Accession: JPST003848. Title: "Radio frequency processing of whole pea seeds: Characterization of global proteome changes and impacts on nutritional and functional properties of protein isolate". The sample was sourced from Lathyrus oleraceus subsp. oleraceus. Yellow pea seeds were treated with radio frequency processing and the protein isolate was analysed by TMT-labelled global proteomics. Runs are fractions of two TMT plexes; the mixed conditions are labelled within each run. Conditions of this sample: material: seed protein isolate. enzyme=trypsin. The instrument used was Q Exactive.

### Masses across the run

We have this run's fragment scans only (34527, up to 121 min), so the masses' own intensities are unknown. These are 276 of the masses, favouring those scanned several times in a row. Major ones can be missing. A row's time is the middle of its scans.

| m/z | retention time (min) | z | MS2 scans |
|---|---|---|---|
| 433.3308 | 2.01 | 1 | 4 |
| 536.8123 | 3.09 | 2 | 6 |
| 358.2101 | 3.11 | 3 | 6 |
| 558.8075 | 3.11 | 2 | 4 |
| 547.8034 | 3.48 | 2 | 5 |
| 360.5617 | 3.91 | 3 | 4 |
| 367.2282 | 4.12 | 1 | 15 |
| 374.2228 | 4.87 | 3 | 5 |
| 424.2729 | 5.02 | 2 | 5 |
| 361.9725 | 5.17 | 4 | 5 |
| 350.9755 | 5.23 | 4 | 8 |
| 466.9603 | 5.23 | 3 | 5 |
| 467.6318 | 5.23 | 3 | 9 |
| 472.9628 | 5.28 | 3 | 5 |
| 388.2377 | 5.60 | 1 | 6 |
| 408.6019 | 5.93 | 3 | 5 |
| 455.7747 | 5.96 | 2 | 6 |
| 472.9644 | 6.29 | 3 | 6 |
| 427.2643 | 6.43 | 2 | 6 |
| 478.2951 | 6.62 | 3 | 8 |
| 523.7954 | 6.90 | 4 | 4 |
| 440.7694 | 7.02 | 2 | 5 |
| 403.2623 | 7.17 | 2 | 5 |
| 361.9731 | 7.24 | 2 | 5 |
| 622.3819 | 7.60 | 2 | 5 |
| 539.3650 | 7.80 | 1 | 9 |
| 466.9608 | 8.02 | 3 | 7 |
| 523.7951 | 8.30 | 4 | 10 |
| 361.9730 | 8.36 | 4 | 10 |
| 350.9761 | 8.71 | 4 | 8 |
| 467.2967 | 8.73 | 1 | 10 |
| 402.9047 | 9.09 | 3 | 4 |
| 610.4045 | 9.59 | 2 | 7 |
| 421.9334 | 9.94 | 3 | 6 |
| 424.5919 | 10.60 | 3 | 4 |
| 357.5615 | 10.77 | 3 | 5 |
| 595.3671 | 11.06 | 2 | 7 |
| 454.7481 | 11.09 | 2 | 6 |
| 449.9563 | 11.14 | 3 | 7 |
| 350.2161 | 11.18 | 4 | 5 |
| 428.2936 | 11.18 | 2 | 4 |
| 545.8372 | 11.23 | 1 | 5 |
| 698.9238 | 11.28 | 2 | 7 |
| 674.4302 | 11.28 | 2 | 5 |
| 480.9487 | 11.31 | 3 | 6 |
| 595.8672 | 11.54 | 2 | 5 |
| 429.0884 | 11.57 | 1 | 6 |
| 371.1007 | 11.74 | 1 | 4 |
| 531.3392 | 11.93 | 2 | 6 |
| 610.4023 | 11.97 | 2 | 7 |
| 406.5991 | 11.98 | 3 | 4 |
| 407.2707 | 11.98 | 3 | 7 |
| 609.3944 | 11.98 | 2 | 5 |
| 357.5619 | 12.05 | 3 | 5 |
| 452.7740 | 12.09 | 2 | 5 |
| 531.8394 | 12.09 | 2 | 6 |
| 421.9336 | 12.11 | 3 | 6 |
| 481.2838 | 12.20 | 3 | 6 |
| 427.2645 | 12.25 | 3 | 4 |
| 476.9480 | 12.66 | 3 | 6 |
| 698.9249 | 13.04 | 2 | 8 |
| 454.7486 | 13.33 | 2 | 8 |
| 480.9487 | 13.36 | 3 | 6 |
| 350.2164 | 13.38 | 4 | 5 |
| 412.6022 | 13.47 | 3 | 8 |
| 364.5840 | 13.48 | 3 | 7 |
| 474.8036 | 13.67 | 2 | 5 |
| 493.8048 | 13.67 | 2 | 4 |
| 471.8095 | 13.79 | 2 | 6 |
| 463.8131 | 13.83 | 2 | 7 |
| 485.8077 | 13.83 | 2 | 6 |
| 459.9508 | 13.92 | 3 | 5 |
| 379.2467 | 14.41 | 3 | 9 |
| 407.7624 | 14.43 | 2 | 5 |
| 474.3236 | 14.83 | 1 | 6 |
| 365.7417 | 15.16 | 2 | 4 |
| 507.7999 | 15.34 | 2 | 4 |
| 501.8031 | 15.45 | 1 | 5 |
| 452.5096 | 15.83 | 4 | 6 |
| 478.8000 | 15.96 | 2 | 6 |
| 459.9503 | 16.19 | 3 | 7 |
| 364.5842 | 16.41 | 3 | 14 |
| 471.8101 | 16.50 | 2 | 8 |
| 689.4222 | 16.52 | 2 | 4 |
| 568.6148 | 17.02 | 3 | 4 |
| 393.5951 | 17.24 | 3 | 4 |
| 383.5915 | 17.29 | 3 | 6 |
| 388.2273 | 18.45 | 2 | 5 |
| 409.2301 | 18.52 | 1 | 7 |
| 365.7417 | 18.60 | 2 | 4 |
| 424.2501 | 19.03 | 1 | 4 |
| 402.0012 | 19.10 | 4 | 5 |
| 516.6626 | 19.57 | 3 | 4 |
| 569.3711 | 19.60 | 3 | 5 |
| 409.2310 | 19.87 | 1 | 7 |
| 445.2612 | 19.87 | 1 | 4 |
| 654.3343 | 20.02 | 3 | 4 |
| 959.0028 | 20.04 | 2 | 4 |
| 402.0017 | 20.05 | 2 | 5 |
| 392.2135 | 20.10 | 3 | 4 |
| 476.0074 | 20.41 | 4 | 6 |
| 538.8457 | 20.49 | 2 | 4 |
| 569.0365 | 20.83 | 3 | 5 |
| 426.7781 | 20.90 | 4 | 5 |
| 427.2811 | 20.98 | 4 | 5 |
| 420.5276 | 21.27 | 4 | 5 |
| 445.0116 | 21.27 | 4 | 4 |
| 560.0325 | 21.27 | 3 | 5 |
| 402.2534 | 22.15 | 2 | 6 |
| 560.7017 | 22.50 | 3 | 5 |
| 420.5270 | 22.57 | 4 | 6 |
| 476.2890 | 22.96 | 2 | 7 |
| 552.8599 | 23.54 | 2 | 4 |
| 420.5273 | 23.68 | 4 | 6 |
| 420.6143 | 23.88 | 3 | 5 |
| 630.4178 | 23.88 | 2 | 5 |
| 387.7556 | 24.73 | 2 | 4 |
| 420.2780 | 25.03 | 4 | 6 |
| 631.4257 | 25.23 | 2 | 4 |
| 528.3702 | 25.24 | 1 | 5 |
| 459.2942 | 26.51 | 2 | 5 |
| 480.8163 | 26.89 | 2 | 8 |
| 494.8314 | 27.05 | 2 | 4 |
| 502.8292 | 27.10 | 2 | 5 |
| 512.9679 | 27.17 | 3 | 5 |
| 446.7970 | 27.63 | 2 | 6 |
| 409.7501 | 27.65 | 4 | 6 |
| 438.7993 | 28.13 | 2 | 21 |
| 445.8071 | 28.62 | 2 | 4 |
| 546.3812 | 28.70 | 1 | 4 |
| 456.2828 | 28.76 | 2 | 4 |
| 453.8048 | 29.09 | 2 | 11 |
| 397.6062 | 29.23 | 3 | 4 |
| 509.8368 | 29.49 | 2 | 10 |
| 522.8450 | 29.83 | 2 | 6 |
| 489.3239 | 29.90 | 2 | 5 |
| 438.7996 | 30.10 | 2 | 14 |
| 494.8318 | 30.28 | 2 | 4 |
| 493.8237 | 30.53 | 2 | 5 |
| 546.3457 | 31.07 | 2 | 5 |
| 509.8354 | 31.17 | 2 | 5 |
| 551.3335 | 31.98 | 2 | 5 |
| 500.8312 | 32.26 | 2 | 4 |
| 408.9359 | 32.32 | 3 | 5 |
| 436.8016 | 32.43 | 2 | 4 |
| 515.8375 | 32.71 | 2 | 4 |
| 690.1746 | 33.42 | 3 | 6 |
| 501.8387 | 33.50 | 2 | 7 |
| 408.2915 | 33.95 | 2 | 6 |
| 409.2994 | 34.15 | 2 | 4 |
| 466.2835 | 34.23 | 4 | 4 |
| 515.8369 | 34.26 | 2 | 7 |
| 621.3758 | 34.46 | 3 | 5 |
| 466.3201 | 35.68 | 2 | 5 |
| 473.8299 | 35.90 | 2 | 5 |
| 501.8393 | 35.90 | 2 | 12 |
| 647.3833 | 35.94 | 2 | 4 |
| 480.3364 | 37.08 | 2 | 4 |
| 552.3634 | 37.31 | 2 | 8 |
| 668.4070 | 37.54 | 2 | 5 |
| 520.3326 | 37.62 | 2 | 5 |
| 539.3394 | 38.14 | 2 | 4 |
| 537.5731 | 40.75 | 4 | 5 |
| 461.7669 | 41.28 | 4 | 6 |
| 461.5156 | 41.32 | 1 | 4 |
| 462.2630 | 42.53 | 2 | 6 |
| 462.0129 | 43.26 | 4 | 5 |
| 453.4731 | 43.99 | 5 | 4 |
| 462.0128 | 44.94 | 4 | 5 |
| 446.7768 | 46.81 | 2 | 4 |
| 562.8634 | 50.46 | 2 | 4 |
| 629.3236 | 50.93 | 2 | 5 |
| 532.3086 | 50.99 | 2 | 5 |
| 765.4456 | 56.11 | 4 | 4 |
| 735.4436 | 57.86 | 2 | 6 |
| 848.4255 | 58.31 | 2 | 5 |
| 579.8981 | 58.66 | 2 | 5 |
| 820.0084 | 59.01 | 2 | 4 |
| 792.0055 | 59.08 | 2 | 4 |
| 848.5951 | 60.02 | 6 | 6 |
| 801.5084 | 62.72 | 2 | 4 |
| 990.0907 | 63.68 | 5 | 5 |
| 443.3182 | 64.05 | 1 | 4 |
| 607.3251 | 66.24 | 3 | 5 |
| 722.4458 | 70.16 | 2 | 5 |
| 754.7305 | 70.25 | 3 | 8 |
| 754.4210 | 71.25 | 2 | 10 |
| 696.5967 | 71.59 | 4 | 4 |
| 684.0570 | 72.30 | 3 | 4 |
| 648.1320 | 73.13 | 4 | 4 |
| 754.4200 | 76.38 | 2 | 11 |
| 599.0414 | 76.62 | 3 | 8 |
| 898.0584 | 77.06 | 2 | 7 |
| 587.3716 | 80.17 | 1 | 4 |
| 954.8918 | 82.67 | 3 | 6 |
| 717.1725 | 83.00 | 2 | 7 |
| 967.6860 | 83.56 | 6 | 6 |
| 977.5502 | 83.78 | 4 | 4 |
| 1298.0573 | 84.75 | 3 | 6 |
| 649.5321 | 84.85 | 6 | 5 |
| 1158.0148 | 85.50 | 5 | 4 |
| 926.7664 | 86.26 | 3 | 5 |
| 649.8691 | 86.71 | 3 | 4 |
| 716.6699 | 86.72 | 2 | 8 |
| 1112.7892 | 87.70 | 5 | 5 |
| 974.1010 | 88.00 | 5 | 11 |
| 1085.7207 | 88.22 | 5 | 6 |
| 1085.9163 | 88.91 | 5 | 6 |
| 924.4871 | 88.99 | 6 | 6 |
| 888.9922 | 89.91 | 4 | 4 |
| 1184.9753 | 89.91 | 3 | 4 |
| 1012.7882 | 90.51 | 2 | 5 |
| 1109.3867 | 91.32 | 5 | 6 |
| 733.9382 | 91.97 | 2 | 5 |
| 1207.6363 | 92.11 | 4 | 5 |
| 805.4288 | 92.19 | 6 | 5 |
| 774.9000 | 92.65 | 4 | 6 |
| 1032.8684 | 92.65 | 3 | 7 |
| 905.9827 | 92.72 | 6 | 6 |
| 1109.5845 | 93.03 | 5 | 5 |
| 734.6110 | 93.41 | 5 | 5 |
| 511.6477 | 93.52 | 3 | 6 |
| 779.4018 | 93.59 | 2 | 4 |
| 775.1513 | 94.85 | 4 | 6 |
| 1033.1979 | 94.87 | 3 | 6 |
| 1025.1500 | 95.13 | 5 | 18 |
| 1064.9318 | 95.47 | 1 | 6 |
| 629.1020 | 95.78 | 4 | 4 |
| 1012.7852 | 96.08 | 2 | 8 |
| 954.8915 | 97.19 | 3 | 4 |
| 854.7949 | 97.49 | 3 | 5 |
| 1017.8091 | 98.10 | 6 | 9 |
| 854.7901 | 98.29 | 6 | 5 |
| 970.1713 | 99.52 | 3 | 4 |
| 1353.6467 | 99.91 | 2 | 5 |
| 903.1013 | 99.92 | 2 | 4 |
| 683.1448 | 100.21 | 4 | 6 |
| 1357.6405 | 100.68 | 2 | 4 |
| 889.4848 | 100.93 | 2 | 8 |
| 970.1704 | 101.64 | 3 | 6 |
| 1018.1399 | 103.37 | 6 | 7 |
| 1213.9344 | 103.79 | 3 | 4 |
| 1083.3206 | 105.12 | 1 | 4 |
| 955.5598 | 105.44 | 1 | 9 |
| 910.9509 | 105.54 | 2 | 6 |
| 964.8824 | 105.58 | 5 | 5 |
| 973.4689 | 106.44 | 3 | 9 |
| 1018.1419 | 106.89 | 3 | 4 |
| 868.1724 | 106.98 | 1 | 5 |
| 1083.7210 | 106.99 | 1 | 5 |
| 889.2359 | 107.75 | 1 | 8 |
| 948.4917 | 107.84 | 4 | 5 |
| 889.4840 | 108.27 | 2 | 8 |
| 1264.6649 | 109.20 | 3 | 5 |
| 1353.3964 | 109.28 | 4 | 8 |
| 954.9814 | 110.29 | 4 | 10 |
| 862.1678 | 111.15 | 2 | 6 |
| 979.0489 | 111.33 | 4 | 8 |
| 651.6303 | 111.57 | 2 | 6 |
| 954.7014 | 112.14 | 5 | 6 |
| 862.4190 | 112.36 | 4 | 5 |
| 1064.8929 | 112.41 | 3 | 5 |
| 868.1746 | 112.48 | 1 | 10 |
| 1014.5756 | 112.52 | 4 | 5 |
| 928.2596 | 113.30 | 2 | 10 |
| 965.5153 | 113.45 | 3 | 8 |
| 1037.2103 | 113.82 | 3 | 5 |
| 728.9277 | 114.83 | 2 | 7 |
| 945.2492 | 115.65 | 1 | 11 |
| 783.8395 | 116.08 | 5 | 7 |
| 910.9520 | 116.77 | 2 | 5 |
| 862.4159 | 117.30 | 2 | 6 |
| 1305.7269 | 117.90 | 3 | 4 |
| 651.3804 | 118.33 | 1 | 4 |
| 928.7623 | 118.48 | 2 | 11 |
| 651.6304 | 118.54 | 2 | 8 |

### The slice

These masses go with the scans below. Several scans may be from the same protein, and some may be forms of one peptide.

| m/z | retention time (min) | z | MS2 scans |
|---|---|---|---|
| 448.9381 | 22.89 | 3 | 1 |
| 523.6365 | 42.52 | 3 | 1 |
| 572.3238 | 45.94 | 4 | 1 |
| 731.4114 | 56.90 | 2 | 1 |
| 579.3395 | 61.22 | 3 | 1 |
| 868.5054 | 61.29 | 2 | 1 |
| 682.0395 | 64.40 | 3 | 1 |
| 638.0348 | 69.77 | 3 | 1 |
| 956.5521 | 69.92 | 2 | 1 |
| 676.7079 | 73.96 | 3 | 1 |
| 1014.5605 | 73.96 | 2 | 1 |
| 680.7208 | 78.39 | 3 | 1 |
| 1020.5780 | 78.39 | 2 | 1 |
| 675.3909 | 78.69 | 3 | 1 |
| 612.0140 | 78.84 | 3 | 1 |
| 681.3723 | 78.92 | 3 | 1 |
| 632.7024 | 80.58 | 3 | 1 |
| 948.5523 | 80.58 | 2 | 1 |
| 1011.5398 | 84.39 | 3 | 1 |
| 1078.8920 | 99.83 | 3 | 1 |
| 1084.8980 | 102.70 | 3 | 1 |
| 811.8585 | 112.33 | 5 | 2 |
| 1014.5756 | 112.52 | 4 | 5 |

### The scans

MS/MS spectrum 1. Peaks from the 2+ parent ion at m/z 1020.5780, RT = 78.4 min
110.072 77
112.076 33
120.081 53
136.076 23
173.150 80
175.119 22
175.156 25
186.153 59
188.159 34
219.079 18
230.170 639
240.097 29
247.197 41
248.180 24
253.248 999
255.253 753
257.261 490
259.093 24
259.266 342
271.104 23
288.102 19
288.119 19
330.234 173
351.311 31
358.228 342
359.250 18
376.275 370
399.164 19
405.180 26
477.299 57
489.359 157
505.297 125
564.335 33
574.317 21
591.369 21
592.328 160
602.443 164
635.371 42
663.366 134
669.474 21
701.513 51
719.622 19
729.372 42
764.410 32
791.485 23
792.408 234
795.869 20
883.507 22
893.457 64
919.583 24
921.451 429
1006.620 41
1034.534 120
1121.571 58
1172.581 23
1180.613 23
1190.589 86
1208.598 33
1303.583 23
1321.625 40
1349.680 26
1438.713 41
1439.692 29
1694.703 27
Proposed peptide: [TMT6plex]-QFSAEEISSMVLIK[TMT6plex] [99%]
Protein: a variant or close relative of Heat shock protein hsp70 (hsp70, Q40980)
Fragment matches: F immonium = 120.081, int. SM = 219.079, whole tag = 230.170, int. EE = 259.093, int. SAE = 288.119, a1 = 330.234, b1 = 358.228, y1-NH3 = 359.250, y1 = 376.275, int. SSMV = 405.180, a2 = 477.299, y2 = 489.359, b2 = 505.297, a3 = 564.335, b3-H2O = 574.317, b3 = 592.328, y3 = 602.443, a4 = 635.371, b4 = 663.366, y4 = 701.513, a5 = 764.410, b5 = 792.408, a6 = 893.457, y6 = 919.583, b6 = 921.451, y7 = 1006.620, b7 = 1034.534, b8 = 1121.571, b9-H2O = 1190.589, b9 = 1208.598, b10-H2O = 1321.625, b11 = 1438.713

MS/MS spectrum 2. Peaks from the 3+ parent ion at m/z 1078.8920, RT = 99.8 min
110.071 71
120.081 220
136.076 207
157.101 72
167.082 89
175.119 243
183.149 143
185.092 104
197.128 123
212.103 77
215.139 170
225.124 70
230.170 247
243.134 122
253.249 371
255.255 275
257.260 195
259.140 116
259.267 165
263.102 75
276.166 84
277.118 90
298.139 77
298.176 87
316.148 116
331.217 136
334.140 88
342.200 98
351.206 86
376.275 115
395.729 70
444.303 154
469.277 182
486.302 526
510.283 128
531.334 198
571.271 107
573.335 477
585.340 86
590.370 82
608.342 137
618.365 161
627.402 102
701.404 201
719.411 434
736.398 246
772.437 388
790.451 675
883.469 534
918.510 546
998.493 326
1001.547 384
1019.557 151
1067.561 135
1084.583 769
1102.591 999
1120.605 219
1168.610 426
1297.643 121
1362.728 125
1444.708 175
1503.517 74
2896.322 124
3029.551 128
Proposed peptide: [TMT6plex]-TLSSTAQTTIEIDSLFEGIDFYSPITR [99%]
Protein: a variant or close relative of Heat shock protein hsp70 (hsp70, Q40980)
Fragment matches: F immonium = 120.081, Y immonium = 136.076, int. SP-H2O = 167.082, y1 = 175.119, int. SP = 185.092, int. TI-H2O = 197.128, int. TI = 215.139, int. IE-H2O = 225.124, whole tag = 230.170, int. IE = 243.134, y2-NH3 = 259.140, int. DF = 263.102, y2 = 276.166, int. FE = 277.118, int. IDS-H2O = 298.139, int. SPI = 298.176, int. IDS = 316.148, b1 = 331.217, int. FEG = 334.140, b2 = 444.303, y4-NH3 = 469.277, y4 = 486.302, b3 = 531.334, y5 = 573.335, a4 = 590.370, b4 = 618.365, b5-H2O = 701.404, b5 = 719.411, y6 = 736.398, b6-H2O = 772.437, b6 = 790.451, y7 = 883.469, b7 = 918.510, y8 = 998.493, b8-H2O = 1001.547, b8 = 1019.557, b9-H2O = 1102.591, b9 = 1120.605, y10 = 1168.610, y11 = 1297.643, b11 = 1362.728, y12 = 1444.708

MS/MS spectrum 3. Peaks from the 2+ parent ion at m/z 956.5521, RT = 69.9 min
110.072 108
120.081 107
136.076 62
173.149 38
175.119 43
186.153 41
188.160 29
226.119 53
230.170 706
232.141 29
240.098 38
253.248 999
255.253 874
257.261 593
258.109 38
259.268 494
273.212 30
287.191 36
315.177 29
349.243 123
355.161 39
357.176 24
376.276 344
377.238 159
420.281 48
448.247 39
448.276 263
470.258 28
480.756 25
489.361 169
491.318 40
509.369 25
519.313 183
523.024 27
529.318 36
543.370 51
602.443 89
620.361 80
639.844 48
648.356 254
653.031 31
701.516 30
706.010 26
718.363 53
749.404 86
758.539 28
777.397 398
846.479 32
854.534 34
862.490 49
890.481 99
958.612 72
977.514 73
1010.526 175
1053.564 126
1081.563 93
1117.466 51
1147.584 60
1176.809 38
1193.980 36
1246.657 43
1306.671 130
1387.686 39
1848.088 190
Proposed peptide: [TMT6plex]-FAAEEISSM[Oxidation]VLIK[TMT6plex] [99%]
Protein: Heat shock protein hsp70 (hsp70, Q40980)
Fragment matches: F immonium = 120.081, whole tag = 230.170, a1 = 349.243, y1 = 376.276, b1 = 377.238, a2 = 420.281, b2 = 448.276, y2 = 489.361, a3 = 491.318, b3 = 519.313, y3 = 602.443, a4 = 620.361, b4 = 648.356, y4 = 701.516, a5 = 749.404, b5 = 777.397, a6 = 862.490, b6 = 890.481, y7-CH4SO = 958.612, b7 = 977.514, b9-CH4SO = 1147.584, b10-CH4SO = 1246.657

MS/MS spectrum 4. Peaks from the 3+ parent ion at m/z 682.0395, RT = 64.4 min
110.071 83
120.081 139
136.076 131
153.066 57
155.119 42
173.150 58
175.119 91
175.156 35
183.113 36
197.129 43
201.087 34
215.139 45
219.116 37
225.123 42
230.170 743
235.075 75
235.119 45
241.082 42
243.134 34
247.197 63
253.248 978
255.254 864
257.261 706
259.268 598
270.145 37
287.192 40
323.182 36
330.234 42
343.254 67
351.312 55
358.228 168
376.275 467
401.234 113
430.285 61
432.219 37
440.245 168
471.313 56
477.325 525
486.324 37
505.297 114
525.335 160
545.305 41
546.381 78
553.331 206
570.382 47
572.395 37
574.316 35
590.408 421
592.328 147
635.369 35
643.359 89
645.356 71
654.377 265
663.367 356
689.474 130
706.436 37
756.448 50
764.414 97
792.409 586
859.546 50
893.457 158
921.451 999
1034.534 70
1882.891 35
Proposed peptide: [TMT6plex]-QFSAEEISSM[Oxidation]VLTK[TMT6plex] [99%]
Protein: a variant or close relative of Heat shock protein hsp70 (hsp70, Q40980)
Fragment matches: F immonium = 120.081, int. LT-H2O = 197.129, int. AE = 201.087, int. LT = 215.139, int. EI-H2O = 225.123, whole tag = 230.170, int. SM[Oxidation] = 235.075, int. EI = 243.134, y3-NH3 2+ = 287.192, a1 = 330.234, b1 = 358.228, y1 = 376.275, y2 = 477.325, b2 = 505.297, y8-H2O 2+ = 553.331, y3-H2O = 572.395, b3-H2O = 574.316, y3 = 590.408, b3 = 592.328, a4 = 635.369, b4-H2O = 645.356, b4 = 663.367, y4 = 689.474, a5 = 764.414, b5 = 792.409, y6-CH4SO = 859.546, a6 = 893.457, b6 = 921.451, b7 = 1034.534

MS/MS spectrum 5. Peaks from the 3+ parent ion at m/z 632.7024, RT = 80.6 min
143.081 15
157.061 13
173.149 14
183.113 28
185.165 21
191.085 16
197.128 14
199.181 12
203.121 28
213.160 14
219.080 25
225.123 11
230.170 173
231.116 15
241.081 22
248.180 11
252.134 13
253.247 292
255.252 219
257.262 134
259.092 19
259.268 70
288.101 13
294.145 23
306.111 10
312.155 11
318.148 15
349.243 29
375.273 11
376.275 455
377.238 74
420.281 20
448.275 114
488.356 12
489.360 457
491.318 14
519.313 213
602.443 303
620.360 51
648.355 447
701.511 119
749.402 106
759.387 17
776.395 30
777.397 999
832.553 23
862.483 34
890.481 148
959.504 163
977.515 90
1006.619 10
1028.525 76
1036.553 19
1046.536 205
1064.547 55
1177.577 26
Against scan 3, the neutral mass is about 16.00 Da lighter. The peaks in common include scan 3's b4, b5, b6, b7, y1, y2, y3 and y4.
Proposed peptide: [TMT6plex]-FAAEEISSMVLIK[TMT6plex] [99%]
Protein: Heat shock protein hsp70 (hsp70, Q40980)
Fragment matches: int. AA = 143.081, int. VL-CO = 185.165, int. SM-CO = 191.085, int. MV-CO = 203.121, int. VL = 213.160, int. SM = 219.080, whole tag = 230.170, int. MV = 231.116, int. EE-H2O = 241.081, int. EE = 259.092, int. SSM-H2O = 288.101, int. SSM = 306.111, int. SMV = 318.148, a1 = 349.243, y1 = 376.275, b1 = 377.238, a2 = 420.281, b2 = 448.275, y2 = 489.360, a3 = 491.318, b3 = 519.313, y3 = 602.443, a4 = 620.360, b4 = 648.355, y4 = 701.511, a5 = 749.402, b5-H2O = 759.387, b5 = 777.397, y5 = 832.553, a6 = 862.483, b6 = 890.481, b7-H2O = 959.504, b7 = 977.515, y7 = 1006.619, a8 = 1036.553, b8-H2O = 1046.536, b8 = 1064.547, b9-H2O = 1177.577

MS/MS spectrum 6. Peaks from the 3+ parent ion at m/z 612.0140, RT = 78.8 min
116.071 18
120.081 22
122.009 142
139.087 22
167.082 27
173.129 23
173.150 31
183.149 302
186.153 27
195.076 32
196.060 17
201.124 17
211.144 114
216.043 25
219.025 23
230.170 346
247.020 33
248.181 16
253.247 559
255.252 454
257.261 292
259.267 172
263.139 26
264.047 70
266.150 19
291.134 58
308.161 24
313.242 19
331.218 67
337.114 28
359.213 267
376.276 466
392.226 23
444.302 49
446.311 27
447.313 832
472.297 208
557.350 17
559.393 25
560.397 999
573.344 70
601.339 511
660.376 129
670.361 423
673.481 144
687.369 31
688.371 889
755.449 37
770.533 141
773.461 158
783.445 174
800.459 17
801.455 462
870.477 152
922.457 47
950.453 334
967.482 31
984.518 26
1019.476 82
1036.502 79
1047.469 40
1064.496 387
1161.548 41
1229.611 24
Proposed peptide: [+229.1629]-ELESLC[+45.9877]NPIIAK[+229.1629] [90%]
Protein: a variant or close relative of Heat shock protein hsp70 (hsp70, Q40980)
Fragment matches: int. SL-CO = 173.129, int. PI-CO = 183.149, int. SL = 201.124, int. PI = 211.144, whole tag = 230.170, int. C[+45.9877]N = 264.047, a1 = 331.218, b1 = 359.213, y1 = 376.276, a2 = 444.302, y2 = 447.313, b2 = 472.297, y3 = 560.397, a3 = 573.344, b3 = 601.339, a4 = 660.376, b4-H2O = 670.361, y4 = 673.481, b4 = 688.371, y5 = 770.533, a5 = 773.461, b5-H2O = 783.445, b5 = 801.455, a6 = 922.457, b6 = 950.453, a7 = 1036.502, b7-NH3 = 1047.469, b7 = 1064.496, b8 = 1161.548

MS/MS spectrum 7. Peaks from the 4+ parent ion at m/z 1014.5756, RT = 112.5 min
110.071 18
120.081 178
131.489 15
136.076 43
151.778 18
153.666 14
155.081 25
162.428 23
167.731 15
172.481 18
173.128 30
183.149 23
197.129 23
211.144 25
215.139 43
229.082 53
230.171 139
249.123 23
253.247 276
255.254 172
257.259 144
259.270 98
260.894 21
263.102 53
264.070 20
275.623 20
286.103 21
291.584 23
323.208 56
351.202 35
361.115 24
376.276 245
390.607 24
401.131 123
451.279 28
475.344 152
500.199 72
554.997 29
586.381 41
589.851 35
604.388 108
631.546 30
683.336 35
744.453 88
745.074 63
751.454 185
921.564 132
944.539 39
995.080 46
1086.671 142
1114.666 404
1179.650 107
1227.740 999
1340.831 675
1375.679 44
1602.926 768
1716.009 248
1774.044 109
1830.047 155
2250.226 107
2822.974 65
Proposed peptide: [TMT6plex]-K[TMT6plex]GEQNVLIFDLGGGTFDVSLLTIEEGIFEVK[TMT6plex] [99%]
Protein: Heat shock protein hsp70 (hsp70, Q40980)
Fragment matches: F immonium = 120.081, int. LT-H2O = 197.129, int. LT = 215.139, whole tag = 230.171, int. TF = 249.123, int. FD = 263.102, y1 = 376.276, b4 2+ = 451.279, y2 = 475.344, y3-H2O = 586.381, y3 = 604.388, b9 2+ = 744.453, y4 = 751.454, y6 = 921.564, a6 = 1086.671, b6 = 1114.666, y8 = 1179.650, b7 = 1227.740, b8 = 1340.831, b10 = 1602.926, b11 = 1716.009, b13 = 1830.047, b17 = 2250.226

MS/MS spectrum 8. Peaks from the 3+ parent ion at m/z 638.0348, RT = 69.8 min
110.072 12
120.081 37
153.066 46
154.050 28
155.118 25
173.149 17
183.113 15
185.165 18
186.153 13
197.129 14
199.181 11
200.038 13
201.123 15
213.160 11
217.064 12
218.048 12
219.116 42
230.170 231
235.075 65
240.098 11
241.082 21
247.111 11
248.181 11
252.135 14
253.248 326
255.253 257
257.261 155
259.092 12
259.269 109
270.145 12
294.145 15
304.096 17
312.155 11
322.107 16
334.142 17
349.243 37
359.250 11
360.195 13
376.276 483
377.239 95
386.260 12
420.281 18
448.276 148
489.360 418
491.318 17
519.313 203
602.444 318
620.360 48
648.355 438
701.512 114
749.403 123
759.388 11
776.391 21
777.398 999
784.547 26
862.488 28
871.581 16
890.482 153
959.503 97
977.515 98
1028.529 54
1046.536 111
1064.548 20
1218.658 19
The same neutral mass as scan 3, in a different charge state and at about the same time. The peaks in common include that scan's b4, b5, b6, b7, y1, y2, y3 and y4.
Proposed peptide: [TMT6plex]-FAAEEISSM[Oxidation]VLIK[TMT6plex] [99%]
Protein: Heat shock protein hsp70 (hsp70, Q40980)
Fragment matches: F immonium = 120.081, int. IS-H2O = 183.113, int. VL-CO = 185.165, int. IS = 201.123, int. VL = 213.160, int. SM[Oxidation]-H2O = 217.064, int. M[Oxidation]V-CO = 219.116, whole tag = 230.170, int. SM[Oxidation] = 235.075, int. EE-H2O = 241.082, int. M[Oxidation]V = 247.111, int. EE = 259.092, int. SSM[Oxidation]-H2O = 304.096, int. SSM[Oxidation] = 322.107, int. SM[Oxidation]V = 334.142, a1 = 349.243, y1-NH3 = 359.250, int. M[Oxidation]VL = 360.195, y1 = 376.276, b1 = 377.239, a2 = 420.281, b2 = 448.276, y2 = 489.360, a3 = 491.318, b3 = 519.313, y3 = 602.444, a4 = 620.360, b4 = 648.355, y4 = 701.512, a5 = 749.403, b5-H2O = 759.388, b5 = 777.398, y5-CH4SO = 784.547, a6 = 862.488, y6-CH4SO = 871.581, b6 = 890.482, b7-H2O = 959.503, b7 = 977.515, b8-H2O = 1046.536, b8 = 1064.548

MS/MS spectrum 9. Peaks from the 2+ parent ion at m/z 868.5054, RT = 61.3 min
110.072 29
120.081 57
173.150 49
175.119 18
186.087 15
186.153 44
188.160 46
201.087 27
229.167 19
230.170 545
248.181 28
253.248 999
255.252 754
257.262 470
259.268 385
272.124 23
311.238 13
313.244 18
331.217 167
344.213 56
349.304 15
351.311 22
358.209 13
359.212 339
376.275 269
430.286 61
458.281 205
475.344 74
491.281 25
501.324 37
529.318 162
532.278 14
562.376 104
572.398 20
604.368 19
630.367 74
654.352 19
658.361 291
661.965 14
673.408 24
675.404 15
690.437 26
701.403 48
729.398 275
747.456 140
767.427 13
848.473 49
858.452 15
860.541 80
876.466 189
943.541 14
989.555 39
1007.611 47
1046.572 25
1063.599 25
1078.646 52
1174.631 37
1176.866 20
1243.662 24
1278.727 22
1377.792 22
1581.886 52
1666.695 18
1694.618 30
Proposed peptide: [TMT6plex]-EVAEAFLGQSVK[TMT6plex] [99%]
Protein: Heat shock protein hsp70 (hsp70, Q40980)
Fragment matches: F immonium = 120.081, int. GQ = 186.087, int. AE = 201.087, whole tag = 230.170, int. AEA = 272.124, a1 = 331.217, b1 = 359.212, y1 = 376.275, a2 = 430.286, b2 = 458.281, y2 = 475.344, a3 = 501.324, b3 = 529.318, y3 = 562.376, a4 = 630.367, b4 = 658.361, y4-NH3 = 673.408, y4 = 690.437, a5 = 701.403, b5 = 729.398, y5 = 747.456, a6 = 848.473, b6-H2O = 858.452, y6 = 860.541, b6 = 876.466, b7 = 989.555, y7 = 1007.611, b8 = 1046.572, y8 = 1078.646, b9 = 1174.631, b10-H2O = 1243.662, y10 = 1278.727, y11 = 1377.792

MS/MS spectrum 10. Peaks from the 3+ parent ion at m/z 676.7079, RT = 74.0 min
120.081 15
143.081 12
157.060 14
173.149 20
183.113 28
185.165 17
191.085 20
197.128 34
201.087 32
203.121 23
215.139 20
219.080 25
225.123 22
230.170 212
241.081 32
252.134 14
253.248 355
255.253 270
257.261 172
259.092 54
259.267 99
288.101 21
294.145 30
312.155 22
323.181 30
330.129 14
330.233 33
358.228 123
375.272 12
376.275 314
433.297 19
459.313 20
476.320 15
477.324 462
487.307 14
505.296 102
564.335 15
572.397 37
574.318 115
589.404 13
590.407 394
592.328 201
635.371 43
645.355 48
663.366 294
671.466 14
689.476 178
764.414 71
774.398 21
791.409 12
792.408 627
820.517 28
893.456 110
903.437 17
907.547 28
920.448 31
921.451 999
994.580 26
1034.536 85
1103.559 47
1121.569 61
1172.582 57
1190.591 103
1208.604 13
Against scan 4, this peptide measures about 15.99 Da lighter. The peaks in common include scan 4's b4, b5, b6, b7, y1, y2, y3 and y4.
Proposed peptide: [TMT6plex]-QFSAEEISSMVLTK[TMT6plex] [99%]
Protein: a variant or close relative of Heat shock protein hsp70 (hsp70, Q40980)
Fragment matches: F immonium = 120.081, int. SM-CO = 191.085, int. LT-H2O = 197.128, int. AE = 201.087, int. LT = 215.139, int. SM = 219.080, whole tag = 230.170, int. EE-H2O = 241.081, int. EE = 259.092, int. AEE = 330.129, a1 = 330.233, b1 = 358.228, y1 = 376.275, y2-H2O = 459.313, y2 = 477.324, b2 = 505.296, a3 = 564.335, y3-H2O = 572.397, b3-H2O = 574.318, y3 = 590.407, b3 = 592.328, a4 = 635.371, b4-H2O = 645.355, b4 = 663.366, y4-H2O = 671.466, y4 = 689.476, a5 = 764.414, b5-H2O = 774.398, b5 = 792.408, y5 = 820.517, a6 = 893.456, b6-H2O = 903.437, y6 = 907.547, b6 = 921.451, y7 = 994.580, b7 = 1034.536, b8-H2O = 1103.559, b8 = 1121.569, b9-H2O = 1190.591, b9 = 1208.604

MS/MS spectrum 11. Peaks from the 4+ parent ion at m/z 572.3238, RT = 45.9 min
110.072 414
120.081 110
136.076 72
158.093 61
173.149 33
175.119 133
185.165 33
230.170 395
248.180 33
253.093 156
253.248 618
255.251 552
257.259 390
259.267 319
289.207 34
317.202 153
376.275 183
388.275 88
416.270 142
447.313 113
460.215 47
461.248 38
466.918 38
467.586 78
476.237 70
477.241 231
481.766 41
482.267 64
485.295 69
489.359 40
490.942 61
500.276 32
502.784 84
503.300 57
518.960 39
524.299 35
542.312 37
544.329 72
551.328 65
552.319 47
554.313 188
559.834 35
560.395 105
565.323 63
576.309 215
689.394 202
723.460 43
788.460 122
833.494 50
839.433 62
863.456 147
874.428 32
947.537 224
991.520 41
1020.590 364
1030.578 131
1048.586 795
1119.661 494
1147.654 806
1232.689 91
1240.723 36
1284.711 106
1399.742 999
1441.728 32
Proposed peptide: [TMT6plex]-MDK[TMT6plex]NTVHDVVLVGGSTR [99%]
Protein: a variant or close relative of Heat shock protein hsp70 (hsp70, Q40980)
Fragment matches: H immonium = 110.072, y1-NH3 = 158.093, y1 = 175.119, whole tag = 230.170, int. HD = 253.093, y5-NH3 = 460.215, b2 = 476.237, y5 = 477.241, y16 4+ = 482.267, b9 3+ = 500.276, b6-H2O 2+ = 565.323, y6 = 576.309, y7 = 689.394, y8 = 788.460, b3 = 833.494, b4 = 947.537, a5 = 1020.590, b5-H2O = 1030.578, b5 = 1048.586, a6 = 1119.661, b6 = 1147.654, b7 = 1284.711, b8 = 1399.742

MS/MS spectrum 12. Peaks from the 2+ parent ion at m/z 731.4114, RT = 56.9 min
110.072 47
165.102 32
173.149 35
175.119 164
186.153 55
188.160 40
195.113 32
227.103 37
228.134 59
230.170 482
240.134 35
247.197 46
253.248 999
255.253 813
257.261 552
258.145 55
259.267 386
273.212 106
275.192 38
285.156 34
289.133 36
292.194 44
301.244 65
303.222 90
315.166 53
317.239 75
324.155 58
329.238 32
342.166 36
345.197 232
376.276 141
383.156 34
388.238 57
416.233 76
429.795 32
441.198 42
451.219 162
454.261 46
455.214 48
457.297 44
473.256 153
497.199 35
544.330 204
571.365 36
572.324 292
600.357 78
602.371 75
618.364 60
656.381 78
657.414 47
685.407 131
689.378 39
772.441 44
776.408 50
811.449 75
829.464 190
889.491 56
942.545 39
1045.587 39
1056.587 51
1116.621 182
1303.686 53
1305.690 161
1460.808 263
Proposed peptide: [TMT6plex]-DAGVISGLNVMR picked at isotope +1 [99%]
Protein: a variant or close relative of Heat shock protein hsp70 (hsp70, Q40980)
Fragment matches: y1 = 175.119, int. AGV = 228.134, whole tag = 230.170, int. ISG-H2O = 240.134, int. ISG = 258.145, int. GLN = 285.156, y2-NH3 = 289.133, b1 = 345.197, a2 = 388.238, b2 = 416.233, b3 = 473.256, a4 = 544.330, b4 = 572.324, a5 = 657.414, b5 = 685.407, y6 = 689.378, b6 = 772.441, y7 = 776.408, b7-H2O = 811.449, b7 = 829.464, y8 = 889.491, b8 = 942.545, y10 = 1045.587, b9 = 1056.587, y11 = 1116.621, precursor = 1460.808

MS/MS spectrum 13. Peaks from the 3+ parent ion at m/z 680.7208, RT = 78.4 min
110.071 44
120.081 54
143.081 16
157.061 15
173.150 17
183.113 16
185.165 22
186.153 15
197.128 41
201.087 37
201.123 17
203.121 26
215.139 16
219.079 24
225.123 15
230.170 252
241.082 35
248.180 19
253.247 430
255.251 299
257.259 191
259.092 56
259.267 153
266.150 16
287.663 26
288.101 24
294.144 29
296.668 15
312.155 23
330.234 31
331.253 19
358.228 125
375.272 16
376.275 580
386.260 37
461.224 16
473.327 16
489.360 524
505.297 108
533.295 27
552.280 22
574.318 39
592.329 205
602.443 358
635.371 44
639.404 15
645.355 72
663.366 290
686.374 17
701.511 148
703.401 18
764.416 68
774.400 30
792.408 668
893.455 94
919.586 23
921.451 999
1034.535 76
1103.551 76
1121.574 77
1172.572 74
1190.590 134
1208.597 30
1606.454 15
Same neutral mass as scan 1, at another charge and at about the same time. The peaks in common include that scan's b7, b8, b9, y1, y2, y3, y4 and y6.
Proposed peptide: [TMT6plex]-QFSAEEISSMVLIK[TMT6plex] [99%]
Protein: a variant or close relative of Heat shock protein hsp70 (hsp70, Q40980)
Fragment matches: F immonium = 120.081, int. IS-H2O = 183.113, int. AE = 201.087, int. IS = 201.123, int. SM = 219.079, whole tag = 230.170, int. EE-H2O = 241.082, int. EE = 259.092, a1 = 330.234, b1 = 358.228, y1 = 376.275, y2 = 489.360, b2 = 505.297, b3-H2O = 574.318, b3 = 592.329, y3 = 602.443, a4 = 635.371, b4-H2O = 645.355, b4 = 663.366, y4 = 701.511, a5 = 764.416, b5-H2O = 774.400, b5 = 792.408, a6 = 893.455, y6 = 919.586, b6 = 921.451, b7 = 1034.535, b8-H2O = 1103.551, b8 = 1121.574, b9-H2O = 1190.590, b9 = 1208.597

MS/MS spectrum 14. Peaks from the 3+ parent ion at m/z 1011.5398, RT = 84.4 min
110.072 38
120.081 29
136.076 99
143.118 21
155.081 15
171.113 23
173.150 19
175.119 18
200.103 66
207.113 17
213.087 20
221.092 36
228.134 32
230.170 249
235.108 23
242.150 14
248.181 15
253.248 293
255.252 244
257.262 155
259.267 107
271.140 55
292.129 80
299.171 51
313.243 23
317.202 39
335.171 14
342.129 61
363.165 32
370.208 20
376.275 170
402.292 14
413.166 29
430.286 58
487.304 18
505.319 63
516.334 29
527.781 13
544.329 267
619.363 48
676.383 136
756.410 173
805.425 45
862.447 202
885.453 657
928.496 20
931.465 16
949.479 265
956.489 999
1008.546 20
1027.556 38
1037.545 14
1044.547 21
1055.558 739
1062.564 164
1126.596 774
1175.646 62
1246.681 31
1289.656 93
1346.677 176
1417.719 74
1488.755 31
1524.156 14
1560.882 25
Proposed peptide: [TMT6plex]-SINPDEAVAYGAAVQAAILSGEGNEK[TMT6plex] [99%]
Protein: a variant or close relative of Heat shock protein hsp70 (hsp70, Q40980)
Fragment matches: Y immonium = 136.076, int. AV-CO = 143.118, int. AV = 171.113, int. QA = 200.103, int. AY-CO = 207.113, int. PD = 213.087, int. YG = 221.092, int. IN = 228.134, whole tag = 230.170, int. AY = 235.108, int. AVA = 242.150, int. QAA = 271.140, int. AYG = 292.129, int. AVQ = 299.171, b1 = 317.202, int. PDE = 342.129, int. AYGA = 363.165, int. AAVQ = 370.208, y1 = 376.275, a2 = 402.292, int. PDEA = 413.166, b2 = 430.286, y2-H2O = 487.304, y2 = 505.319, a3 = 516.334, b3 = 544.329, y3 = 619.363, y4 = 676.383, b5 = 756.410, y5 = 805.425, y6 = 862.447, b6 = 885.453, a7 = 928.496, y7-H2O = 931.465, y7 = 949.479, b7 = 956.489, a8 = 1027.556, b8-H2O = 1037.545, y8-H2O = 1044.547, b8 = 1055.558, y8 = 1062.564, b9 = 1126.596, y9 = 1175.646, y10 = 1246.681, b10 = 1289.656, b11 = 1346.677, b12 = 1417.719, b13 = 1488.755

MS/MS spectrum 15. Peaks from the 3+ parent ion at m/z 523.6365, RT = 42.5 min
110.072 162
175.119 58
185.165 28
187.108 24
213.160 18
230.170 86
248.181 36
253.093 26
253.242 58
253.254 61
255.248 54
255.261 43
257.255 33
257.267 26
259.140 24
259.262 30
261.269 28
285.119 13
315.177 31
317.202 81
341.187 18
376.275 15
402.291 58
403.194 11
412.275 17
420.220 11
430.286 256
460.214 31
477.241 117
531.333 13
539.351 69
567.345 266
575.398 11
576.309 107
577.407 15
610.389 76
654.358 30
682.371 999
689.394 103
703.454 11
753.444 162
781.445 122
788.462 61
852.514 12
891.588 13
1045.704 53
Proposed peptide: [TMT6plex]-SIHDVVLVGGSTR [99%]
Protein: a variant or close relative of Heat shock protein hsp70 (hsp70, Q40980)
Fragment matches: H immonium = 110.072, y1 = 175.119, int. VL-CO = 185.165, int. VL = 213.160, whole tag = 230.170, int. HD = 253.093, y2-NH3 = 259.140, b1 = 317.202, a2 = 402.291, y4-NH3 = 403.194, b2-H2O = 412.275, y4 = 420.220, b2 = 430.286, y5-NH3 = 460.214, y5 = 477.241, a3 = 539.351, b3 = 567.345, y6 = 576.309, b4 = 682.371, y7 = 689.394, a5 = 753.444, b5 = 781.445, y8 = 788.462

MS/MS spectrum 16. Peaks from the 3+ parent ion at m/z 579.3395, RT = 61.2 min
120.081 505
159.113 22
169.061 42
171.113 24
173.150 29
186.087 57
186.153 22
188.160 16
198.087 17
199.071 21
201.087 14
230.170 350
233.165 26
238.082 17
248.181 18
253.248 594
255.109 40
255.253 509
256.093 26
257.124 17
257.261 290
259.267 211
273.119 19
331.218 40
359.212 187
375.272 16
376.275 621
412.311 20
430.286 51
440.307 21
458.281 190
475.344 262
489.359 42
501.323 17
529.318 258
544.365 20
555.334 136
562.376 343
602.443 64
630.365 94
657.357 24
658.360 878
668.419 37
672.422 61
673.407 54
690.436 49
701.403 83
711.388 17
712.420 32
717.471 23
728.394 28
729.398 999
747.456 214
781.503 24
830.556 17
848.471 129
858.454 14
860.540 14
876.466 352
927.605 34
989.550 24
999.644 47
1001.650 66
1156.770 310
Same neutral mass as scan 9, in a different charge state and at about the same time. Recurring here: that scan's b6, b7, y1, y2, y3, y4, y5 and y6.
Proposed peptide: [TMT6plex]-EVAEAFLGQSVK[TMT6plex] [99%]
Protein: Heat shock protein hsp70 (hsp70, Q40980)
Fragment matches: F immonium = 120.081, int. VA = 171.113, int. GQ = 186.087, int. AE = 201.087, whole tag = 230.170, int. GQS-H2O = 255.109, int. GQS = 273.119, a1 = 331.218, b1 = 359.212, y1 = 376.275, a2 = 430.286, b2 = 458.281, y2 = 475.344, a3 = 501.323, b3 = 529.318, y3-H2O = 544.365, y3 = 562.376, a4 = 630.365, b4 = 658.360, y4-H2O = 672.422, y4-NH3 = 673.407, y4 = 690.436, a5 = 701.403, b5-H2O = 711.388, b5 = 729.398, y5 = 747.456, a6 = 848.471, b6-H2O = 858.454, y6 = 860.540, b6 = 876.466, b7 = 989.550

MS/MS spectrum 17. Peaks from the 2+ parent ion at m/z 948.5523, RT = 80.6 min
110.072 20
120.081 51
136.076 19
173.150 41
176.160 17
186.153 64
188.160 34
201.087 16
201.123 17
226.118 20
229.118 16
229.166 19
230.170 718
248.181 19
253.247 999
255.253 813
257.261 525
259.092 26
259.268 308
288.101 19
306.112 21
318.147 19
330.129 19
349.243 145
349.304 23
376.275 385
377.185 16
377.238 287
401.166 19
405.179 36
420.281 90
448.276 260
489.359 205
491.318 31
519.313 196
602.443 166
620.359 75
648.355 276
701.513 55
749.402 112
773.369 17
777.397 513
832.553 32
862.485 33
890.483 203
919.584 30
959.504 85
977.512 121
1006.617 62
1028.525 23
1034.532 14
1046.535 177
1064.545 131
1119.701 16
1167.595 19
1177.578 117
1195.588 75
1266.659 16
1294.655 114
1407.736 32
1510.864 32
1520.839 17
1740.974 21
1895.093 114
The same neutral mass as scan 5, in a different charge state and at about the same time. The peaks in common include that scan's b7, b8, y1, y2, y3, y4, y5 and y7.
Proposed peptide: [TMT6plex]-FAAEEISSMVLIK[TMT6plex] [99%]
Protein: Heat shock protein hsp70 (hsp70, Q40980)
Fragment matches: F immonium = 120.081, int. AE = 201.087, int. IS = 201.123, whole tag = 230.170, int. EE = 259.092, int. SSM-H2O = 288.101, int. SSM = 306.112, int. SMV = 318.147, int. AEE = 330.129, a1 = 349.243, y1 = 376.275, b1 = 377.238, int. AAEE = 401.166, int. SSMV = 405.179, a2 = 420.281, b2 = 448.276, y2 = 489.359, a3 = 491.318, b3 = 519.313, y3 = 602.443, a4 = 620.359, b4 = 648.355, y4 = 701.513, a5 = 749.402, b5 = 777.397, y5 = 832.553, a6 = 862.485, b6 = 890.483, y6 = 919.584, b7-H2O = 959.504, b7 = 977.512, y7 = 1006.617, b8-H2O = 1046.535, b8 = 1064.545, y8 = 1119.701, a9 = 1167.595, b9-H2O = 1177.578, b9 = 1195.588, a10 = 1266.659, b10 = 1294.655, b11 = 1407.736

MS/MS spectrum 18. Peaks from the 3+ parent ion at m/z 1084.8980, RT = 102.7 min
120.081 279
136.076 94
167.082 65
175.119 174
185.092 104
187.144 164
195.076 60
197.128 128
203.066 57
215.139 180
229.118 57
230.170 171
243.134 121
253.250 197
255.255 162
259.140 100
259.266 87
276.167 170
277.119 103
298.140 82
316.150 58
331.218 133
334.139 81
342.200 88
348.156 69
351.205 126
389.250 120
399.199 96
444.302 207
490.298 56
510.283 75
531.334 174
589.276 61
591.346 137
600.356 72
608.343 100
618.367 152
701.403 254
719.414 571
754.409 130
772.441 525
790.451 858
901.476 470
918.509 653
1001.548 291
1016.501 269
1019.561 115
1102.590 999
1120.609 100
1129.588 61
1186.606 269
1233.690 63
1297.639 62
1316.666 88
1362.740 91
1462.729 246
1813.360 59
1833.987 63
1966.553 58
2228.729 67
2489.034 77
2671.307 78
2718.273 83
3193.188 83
Proposed peptide: [TMT6plex]-TLSSTAQTTIEIDSLFEGIDFYTTITR [99%]
Protein: a variant or close relative of Heat shock protein hsp70 (hsp70, Q40980)
Fragment matches: F immonium = 120.081, Y immonium = 136.076, y1 = 175.119, int. TI-CO = 187.144, int. TI-H2O = 197.128, int. DS = 203.066, int. TI = 215.139, int. ID = 229.118, whole tag = 230.170, int. IE = 243.134, y2-NH3 = 259.140, y2 = 276.167, int. FE = 277.119, int. IDS-H2O = 298.140, int. IDS = 316.150, b1 = 331.218, int. FEG = 334.139, y3 = 389.250, b2 = 444.302, y4 = 490.298, b3 = 531.334, y5 = 591.346, b4-H2O = 600.356, b4 = 618.367, b5-H2O = 701.403, b5 = 719.414, y6 = 754.409, b6-H2O = 772.441, b6 = 790.451, y7 = 901.476, b7 = 918.509, b8-H2O = 1001.548, y8 = 1016.501, b8 = 1019.561, b9-H2O = 1102.590, b9 = 1120.609, y9 = 1129.588, y10 = 1186.606, b10 = 1233.690, y11-H2O = 1297.639, b11 = 1362.740, y12 = 1462.729

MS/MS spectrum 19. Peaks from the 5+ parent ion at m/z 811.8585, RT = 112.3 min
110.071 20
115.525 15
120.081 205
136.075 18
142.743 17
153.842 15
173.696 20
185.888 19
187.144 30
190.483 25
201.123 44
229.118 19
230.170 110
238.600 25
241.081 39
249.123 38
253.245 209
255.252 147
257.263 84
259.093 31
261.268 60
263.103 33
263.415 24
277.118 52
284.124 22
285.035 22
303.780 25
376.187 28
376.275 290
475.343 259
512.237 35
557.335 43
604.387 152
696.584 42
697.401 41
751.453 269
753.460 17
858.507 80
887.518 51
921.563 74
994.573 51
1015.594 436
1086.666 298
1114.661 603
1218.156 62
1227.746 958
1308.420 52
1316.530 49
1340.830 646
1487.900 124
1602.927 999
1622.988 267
The same neutral mass as scan 7, in a different charge state and at about the same time. The peaks in common include scan 7's b7, b8, b10, y1, y2, y3, y4 and y6.
Proposed peptide: [TMT6plex]-K[TMT6plex]GEQNVLIFDLGGGTFDVSLLTIEEGIFEVK[TMT6plex] [90%]
Protein: Heat shock protein hsp70 (hsp70, Q40980)
Fragment matches: F immonium = 120.081, int. SL = 201.123, int. DL = 229.118, whole tag = 230.170, int. EE-H2O = 241.081, int. TF = 249.123, int. EE = 259.093, int. FD = 263.103, int. FE = 277.118, int. IFD = 376.187, y1 = 376.275, y2 = 475.343, y3 = 604.387, y4 = 751.453, b11 2+ = 858.507, y6 = 921.563, b15 2+ = 994.573, b5 = 1015.594, a6 = 1086.666, b6 = 1114.661, y21-H2O 2+ = 1218.156, b7 = 1227.746, b8 = 1340.830, b9 = 1487.900, b10 = 1602.927

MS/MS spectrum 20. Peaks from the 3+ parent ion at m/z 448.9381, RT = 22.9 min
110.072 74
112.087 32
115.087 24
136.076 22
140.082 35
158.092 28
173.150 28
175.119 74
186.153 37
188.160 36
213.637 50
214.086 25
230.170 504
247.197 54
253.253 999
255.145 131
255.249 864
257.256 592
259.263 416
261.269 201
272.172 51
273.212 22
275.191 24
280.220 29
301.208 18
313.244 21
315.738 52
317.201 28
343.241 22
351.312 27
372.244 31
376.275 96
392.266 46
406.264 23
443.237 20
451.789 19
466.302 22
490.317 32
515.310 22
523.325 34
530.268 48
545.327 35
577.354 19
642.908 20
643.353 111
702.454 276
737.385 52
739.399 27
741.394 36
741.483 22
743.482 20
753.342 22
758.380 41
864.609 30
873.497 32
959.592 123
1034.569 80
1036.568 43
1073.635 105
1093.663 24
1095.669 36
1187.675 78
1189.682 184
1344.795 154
Proposed peptide: [TMT6plex]-K[TMT6plex]DISGNPR [99%]
Protein: a variant or close relative of Heat shock protein hsp70 (hsp70, Q40980)
Fragment matches: R-NH3 immonium = 112.087, y1-NH3 = 158.092, y1 = 175.119, whole tag = 230.170, y2-NH3 = 255.145, y2 = 272.172, y4 = 443.237, b4 2+ = 451.789, y5 = 530.268, y6 = 643.353, b2 = 702.454, y7 = 758.380, b5 = 959.592, b6 = 1073.635, precursor = 1344.795

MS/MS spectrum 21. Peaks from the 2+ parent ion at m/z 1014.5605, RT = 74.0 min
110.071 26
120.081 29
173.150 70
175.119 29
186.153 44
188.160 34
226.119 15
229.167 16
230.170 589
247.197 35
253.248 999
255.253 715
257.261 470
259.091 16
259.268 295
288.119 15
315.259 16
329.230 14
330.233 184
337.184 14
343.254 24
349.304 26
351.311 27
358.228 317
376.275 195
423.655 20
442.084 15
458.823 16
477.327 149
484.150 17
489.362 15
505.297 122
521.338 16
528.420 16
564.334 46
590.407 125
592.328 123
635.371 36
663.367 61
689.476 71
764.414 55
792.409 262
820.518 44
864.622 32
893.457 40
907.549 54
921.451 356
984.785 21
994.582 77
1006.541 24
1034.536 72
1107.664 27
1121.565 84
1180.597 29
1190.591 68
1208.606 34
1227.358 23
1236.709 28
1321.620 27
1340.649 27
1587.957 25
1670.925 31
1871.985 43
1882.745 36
The same neutral mass as scan 10, in a different charge state and at about the same time. Recurring here: scan 10's b9, y1, y2, y3, y4, y5, y6 and y7.
Proposed peptide: [TMT6plex]-QFSAEEISSMVLTK[TMT6plex] [99%]
Protein: a variant or close relative of Heat shock protein hsp70 (hsp70, Q40980)
Fragment matches: F immonium = 120.081, whole tag = 230.170, int. SAE = 288.119, a1 = 330.233, b1 = 358.228, y1 = 376.275, y2 = 477.327, b2 = 505.297, a3 = 564.334, y3 = 590.407, b3 = 592.328, a4 = 635.371, b4 = 663.367, y4 = 689.476, a5 = 764.414, b5 = 792.409, y5 = 820.518, a6 = 893.457, y6 = 907.549, b6 = 921.451, y7 = 994.582, a7 = 1006.541, b7 = 1034.536, y8 = 1107.664, b8 = 1121.565, a9 = 1180.597, b9-H2O = 1190.591, b9 = 1208.606, y9 = 1236.709, b10-H2O = 1321.620

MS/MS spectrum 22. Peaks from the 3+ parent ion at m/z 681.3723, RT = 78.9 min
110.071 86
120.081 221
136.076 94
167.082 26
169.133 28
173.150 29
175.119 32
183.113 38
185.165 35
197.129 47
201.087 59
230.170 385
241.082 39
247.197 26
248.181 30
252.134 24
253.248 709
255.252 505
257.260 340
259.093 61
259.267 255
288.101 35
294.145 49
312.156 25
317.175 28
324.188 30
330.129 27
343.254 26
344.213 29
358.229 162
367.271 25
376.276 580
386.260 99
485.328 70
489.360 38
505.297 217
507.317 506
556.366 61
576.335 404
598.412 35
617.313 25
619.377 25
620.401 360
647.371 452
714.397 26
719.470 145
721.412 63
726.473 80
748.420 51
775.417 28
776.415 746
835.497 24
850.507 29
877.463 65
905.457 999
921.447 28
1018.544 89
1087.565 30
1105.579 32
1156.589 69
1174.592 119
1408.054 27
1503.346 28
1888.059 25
Proposed peptide: [TMT6plex]-QFAAEEISSMVLMK[TMT6plex] [99%]
Protein: a variant or close relative of Heat shock protein hsp70 (hsp70, Q40980)
Fragment matches: F immonium = 120.081, int. AE = 201.087, whole tag = 230.170, int. EE-H2O = 241.082, int. EE = 259.093, int. AEE = 330.129, b1 = 358.229, y1 = 376.276, b2 = 505.297, y2 = 507.317, b3 = 576.335, a4 = 619.377, y3 = 620.401, b4 = 647.371, y4 = 719.470, a5 = 748.420, b5 = 776.415, y5 = 850.507, a6 = 877.463, b6 = 905.457, b7 = 1018.544, b8-H2O = 1087.565, b8 = 1105.579, b9-H2O = 1174.592

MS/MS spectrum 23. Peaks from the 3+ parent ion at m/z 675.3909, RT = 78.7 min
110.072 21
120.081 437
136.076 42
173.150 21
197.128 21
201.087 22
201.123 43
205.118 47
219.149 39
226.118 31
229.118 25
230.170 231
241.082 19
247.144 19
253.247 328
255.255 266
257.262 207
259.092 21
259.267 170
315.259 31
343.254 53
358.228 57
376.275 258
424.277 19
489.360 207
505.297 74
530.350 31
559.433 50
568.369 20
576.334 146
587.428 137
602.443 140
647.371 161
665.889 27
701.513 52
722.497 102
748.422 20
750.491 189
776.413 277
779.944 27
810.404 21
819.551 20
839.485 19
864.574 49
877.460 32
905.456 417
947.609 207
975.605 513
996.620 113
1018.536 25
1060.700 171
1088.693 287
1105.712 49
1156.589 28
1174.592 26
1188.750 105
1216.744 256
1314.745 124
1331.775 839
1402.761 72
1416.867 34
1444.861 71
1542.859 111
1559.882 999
Against scan 17, this peptide measures about 128.06 Da heavier. The peaks in common include that scan's y1, y2, y3 and y4. Shifted by that mass: scan 17's b1 to 505.297 (b2 here), b2 to 576.334 (b3 here), b3 to 647.371 (b4 here), b4 to 776.413 (b5 here), b5 to 905.456 (b6 here).
Proposed peptide: [TMT6plex]-QFAAEEISSMVLIK[TMT6plex] [99%]
Protein: a variant or close relative of Heat shock protein hsp70 (hsp70, Q40980)
Fragment matches: F immonium = 120.081, whole tag = 230.170, b1 = 358.228, y1 = 376.275, y2 = 489.360, b2 = 505.297, b3 = 576.334, y3 = 602.443, b4 = 647.371, y4 = 701.513, a5 = 748.422, b5 = 776.413, a6 = 877.460, b6 = 905.456, b7 = 1018.536, b9-H2O = 1174.592

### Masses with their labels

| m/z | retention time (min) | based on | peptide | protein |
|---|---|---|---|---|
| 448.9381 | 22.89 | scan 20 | [TMT6plex]-K[TMT6plex]DISGNPR | a variant or close relative of hsp70 |
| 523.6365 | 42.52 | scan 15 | [TMT6plex]-SIHDVVLVGGSTR | a variant or close relative of hsp70 |
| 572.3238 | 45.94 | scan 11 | [TMT6plex]-MDK[TMT6plex]NTVHDVVLVGGSTR | a variant or close relative of hsp70 |
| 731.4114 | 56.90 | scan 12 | [TMT6plex]-DAGVISGLNVMR picked at isotope +1 | a variant or close relative of hsp70 |
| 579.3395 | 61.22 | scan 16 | [TMT6plex]-EVAEAFLGQSVK[TMT6plex] | hsp70 |
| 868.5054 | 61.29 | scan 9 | [TMT6plex]-EVAEAFLGQSVK[TMT6plex] | hsp70 |
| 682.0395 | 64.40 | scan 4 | [TMT6plex]-QFSAEEISSM[Oxidation]VLTK[TMT6plex] | a variant or close relative of hsp70 |
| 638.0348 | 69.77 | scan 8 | [TMT6plex]-FAAEEISSM[Oxidation]VLIK[TMT6plex] | hsp70 |
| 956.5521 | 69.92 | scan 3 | [TMT6plex]-FAAEEISSM[Oxidation]VLIK[TMT6plex] | hsp70 |
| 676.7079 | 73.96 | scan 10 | [TMT6plex]-QFSAEEISSMVLTK[TMT6plex] | a variant or close relative of hsp70 |
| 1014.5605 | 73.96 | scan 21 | [TMT6plex]-QFSAEEISSMVLTK[TMT6plex] | a variant or close relative of hsp70 |
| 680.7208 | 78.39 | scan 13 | [TMT6plex]-QFSAEEISSMVLIK[TMT6plex] | a variant or close relative of hsp70 |
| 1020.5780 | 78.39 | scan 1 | [TMT6plex]-QFSAEEISSMVLIK[TMT6plex] | a variant or close relative of hsp70 |
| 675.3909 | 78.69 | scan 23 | [TMT6plex]-QFAAEEISSMVLIK[TMT6plex] | a variant or close relative of hsp70 |
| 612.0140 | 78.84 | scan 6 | [+229.1629]-ELESLC[+45.9877]NPIIAK[+229.1629] | a variant or close relative of hsp70 |
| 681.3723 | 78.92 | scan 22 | [TMT6plex]-QFAAEEISSMVLMK[TMT6plex] | a variant or close relative of hsp70 |
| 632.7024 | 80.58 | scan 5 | [TMT6plex]-FAAEEISSMVLIK[TMT6plex] | hsp70 |
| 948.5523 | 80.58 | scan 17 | [TMT6plex]-FAAEEISSMVLIK[TMT6plex] | hsp70 |
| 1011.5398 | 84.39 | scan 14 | [TMT6plex]-SINPDEAVAYGAAVQAAILSGEGNEK[TMT6plex] | a variant or close relative of hsp70 |
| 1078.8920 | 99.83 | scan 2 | [TMT6plex]-TLSSTAQTTIEIDSLFEGIDFYSPITR | a variant or close relative of hsp70 |
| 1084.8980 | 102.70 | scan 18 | [TMT6plex]-TLSSTAQTTIEIDSLFEGIDFYTTITR | a variant or close relative of hsp70 |
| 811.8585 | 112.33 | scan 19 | [TMT6plex]-K[TMT6plex]GEQNVLIFDLGGGTFDVSLLTIEEGIFEVK[TMT6plex] | hsp70 |
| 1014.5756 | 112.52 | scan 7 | [TMT6plex]-K[TMT6plex]GEQNVLIFDLGGGTFDVSLLTIEEGIFEVK[TMT6plex] | hsp70 |

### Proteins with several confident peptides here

- Scans 1, 2, 3, 4, 5, 6, 7, 8, 9, 10, 11, 12, 13, 14, 15, 16, 17, 18, 19, 20, 21, 22 and 23: 15 peptides of Heat shock protein hsp70 (hsp70, Q40980) or of its close relatives.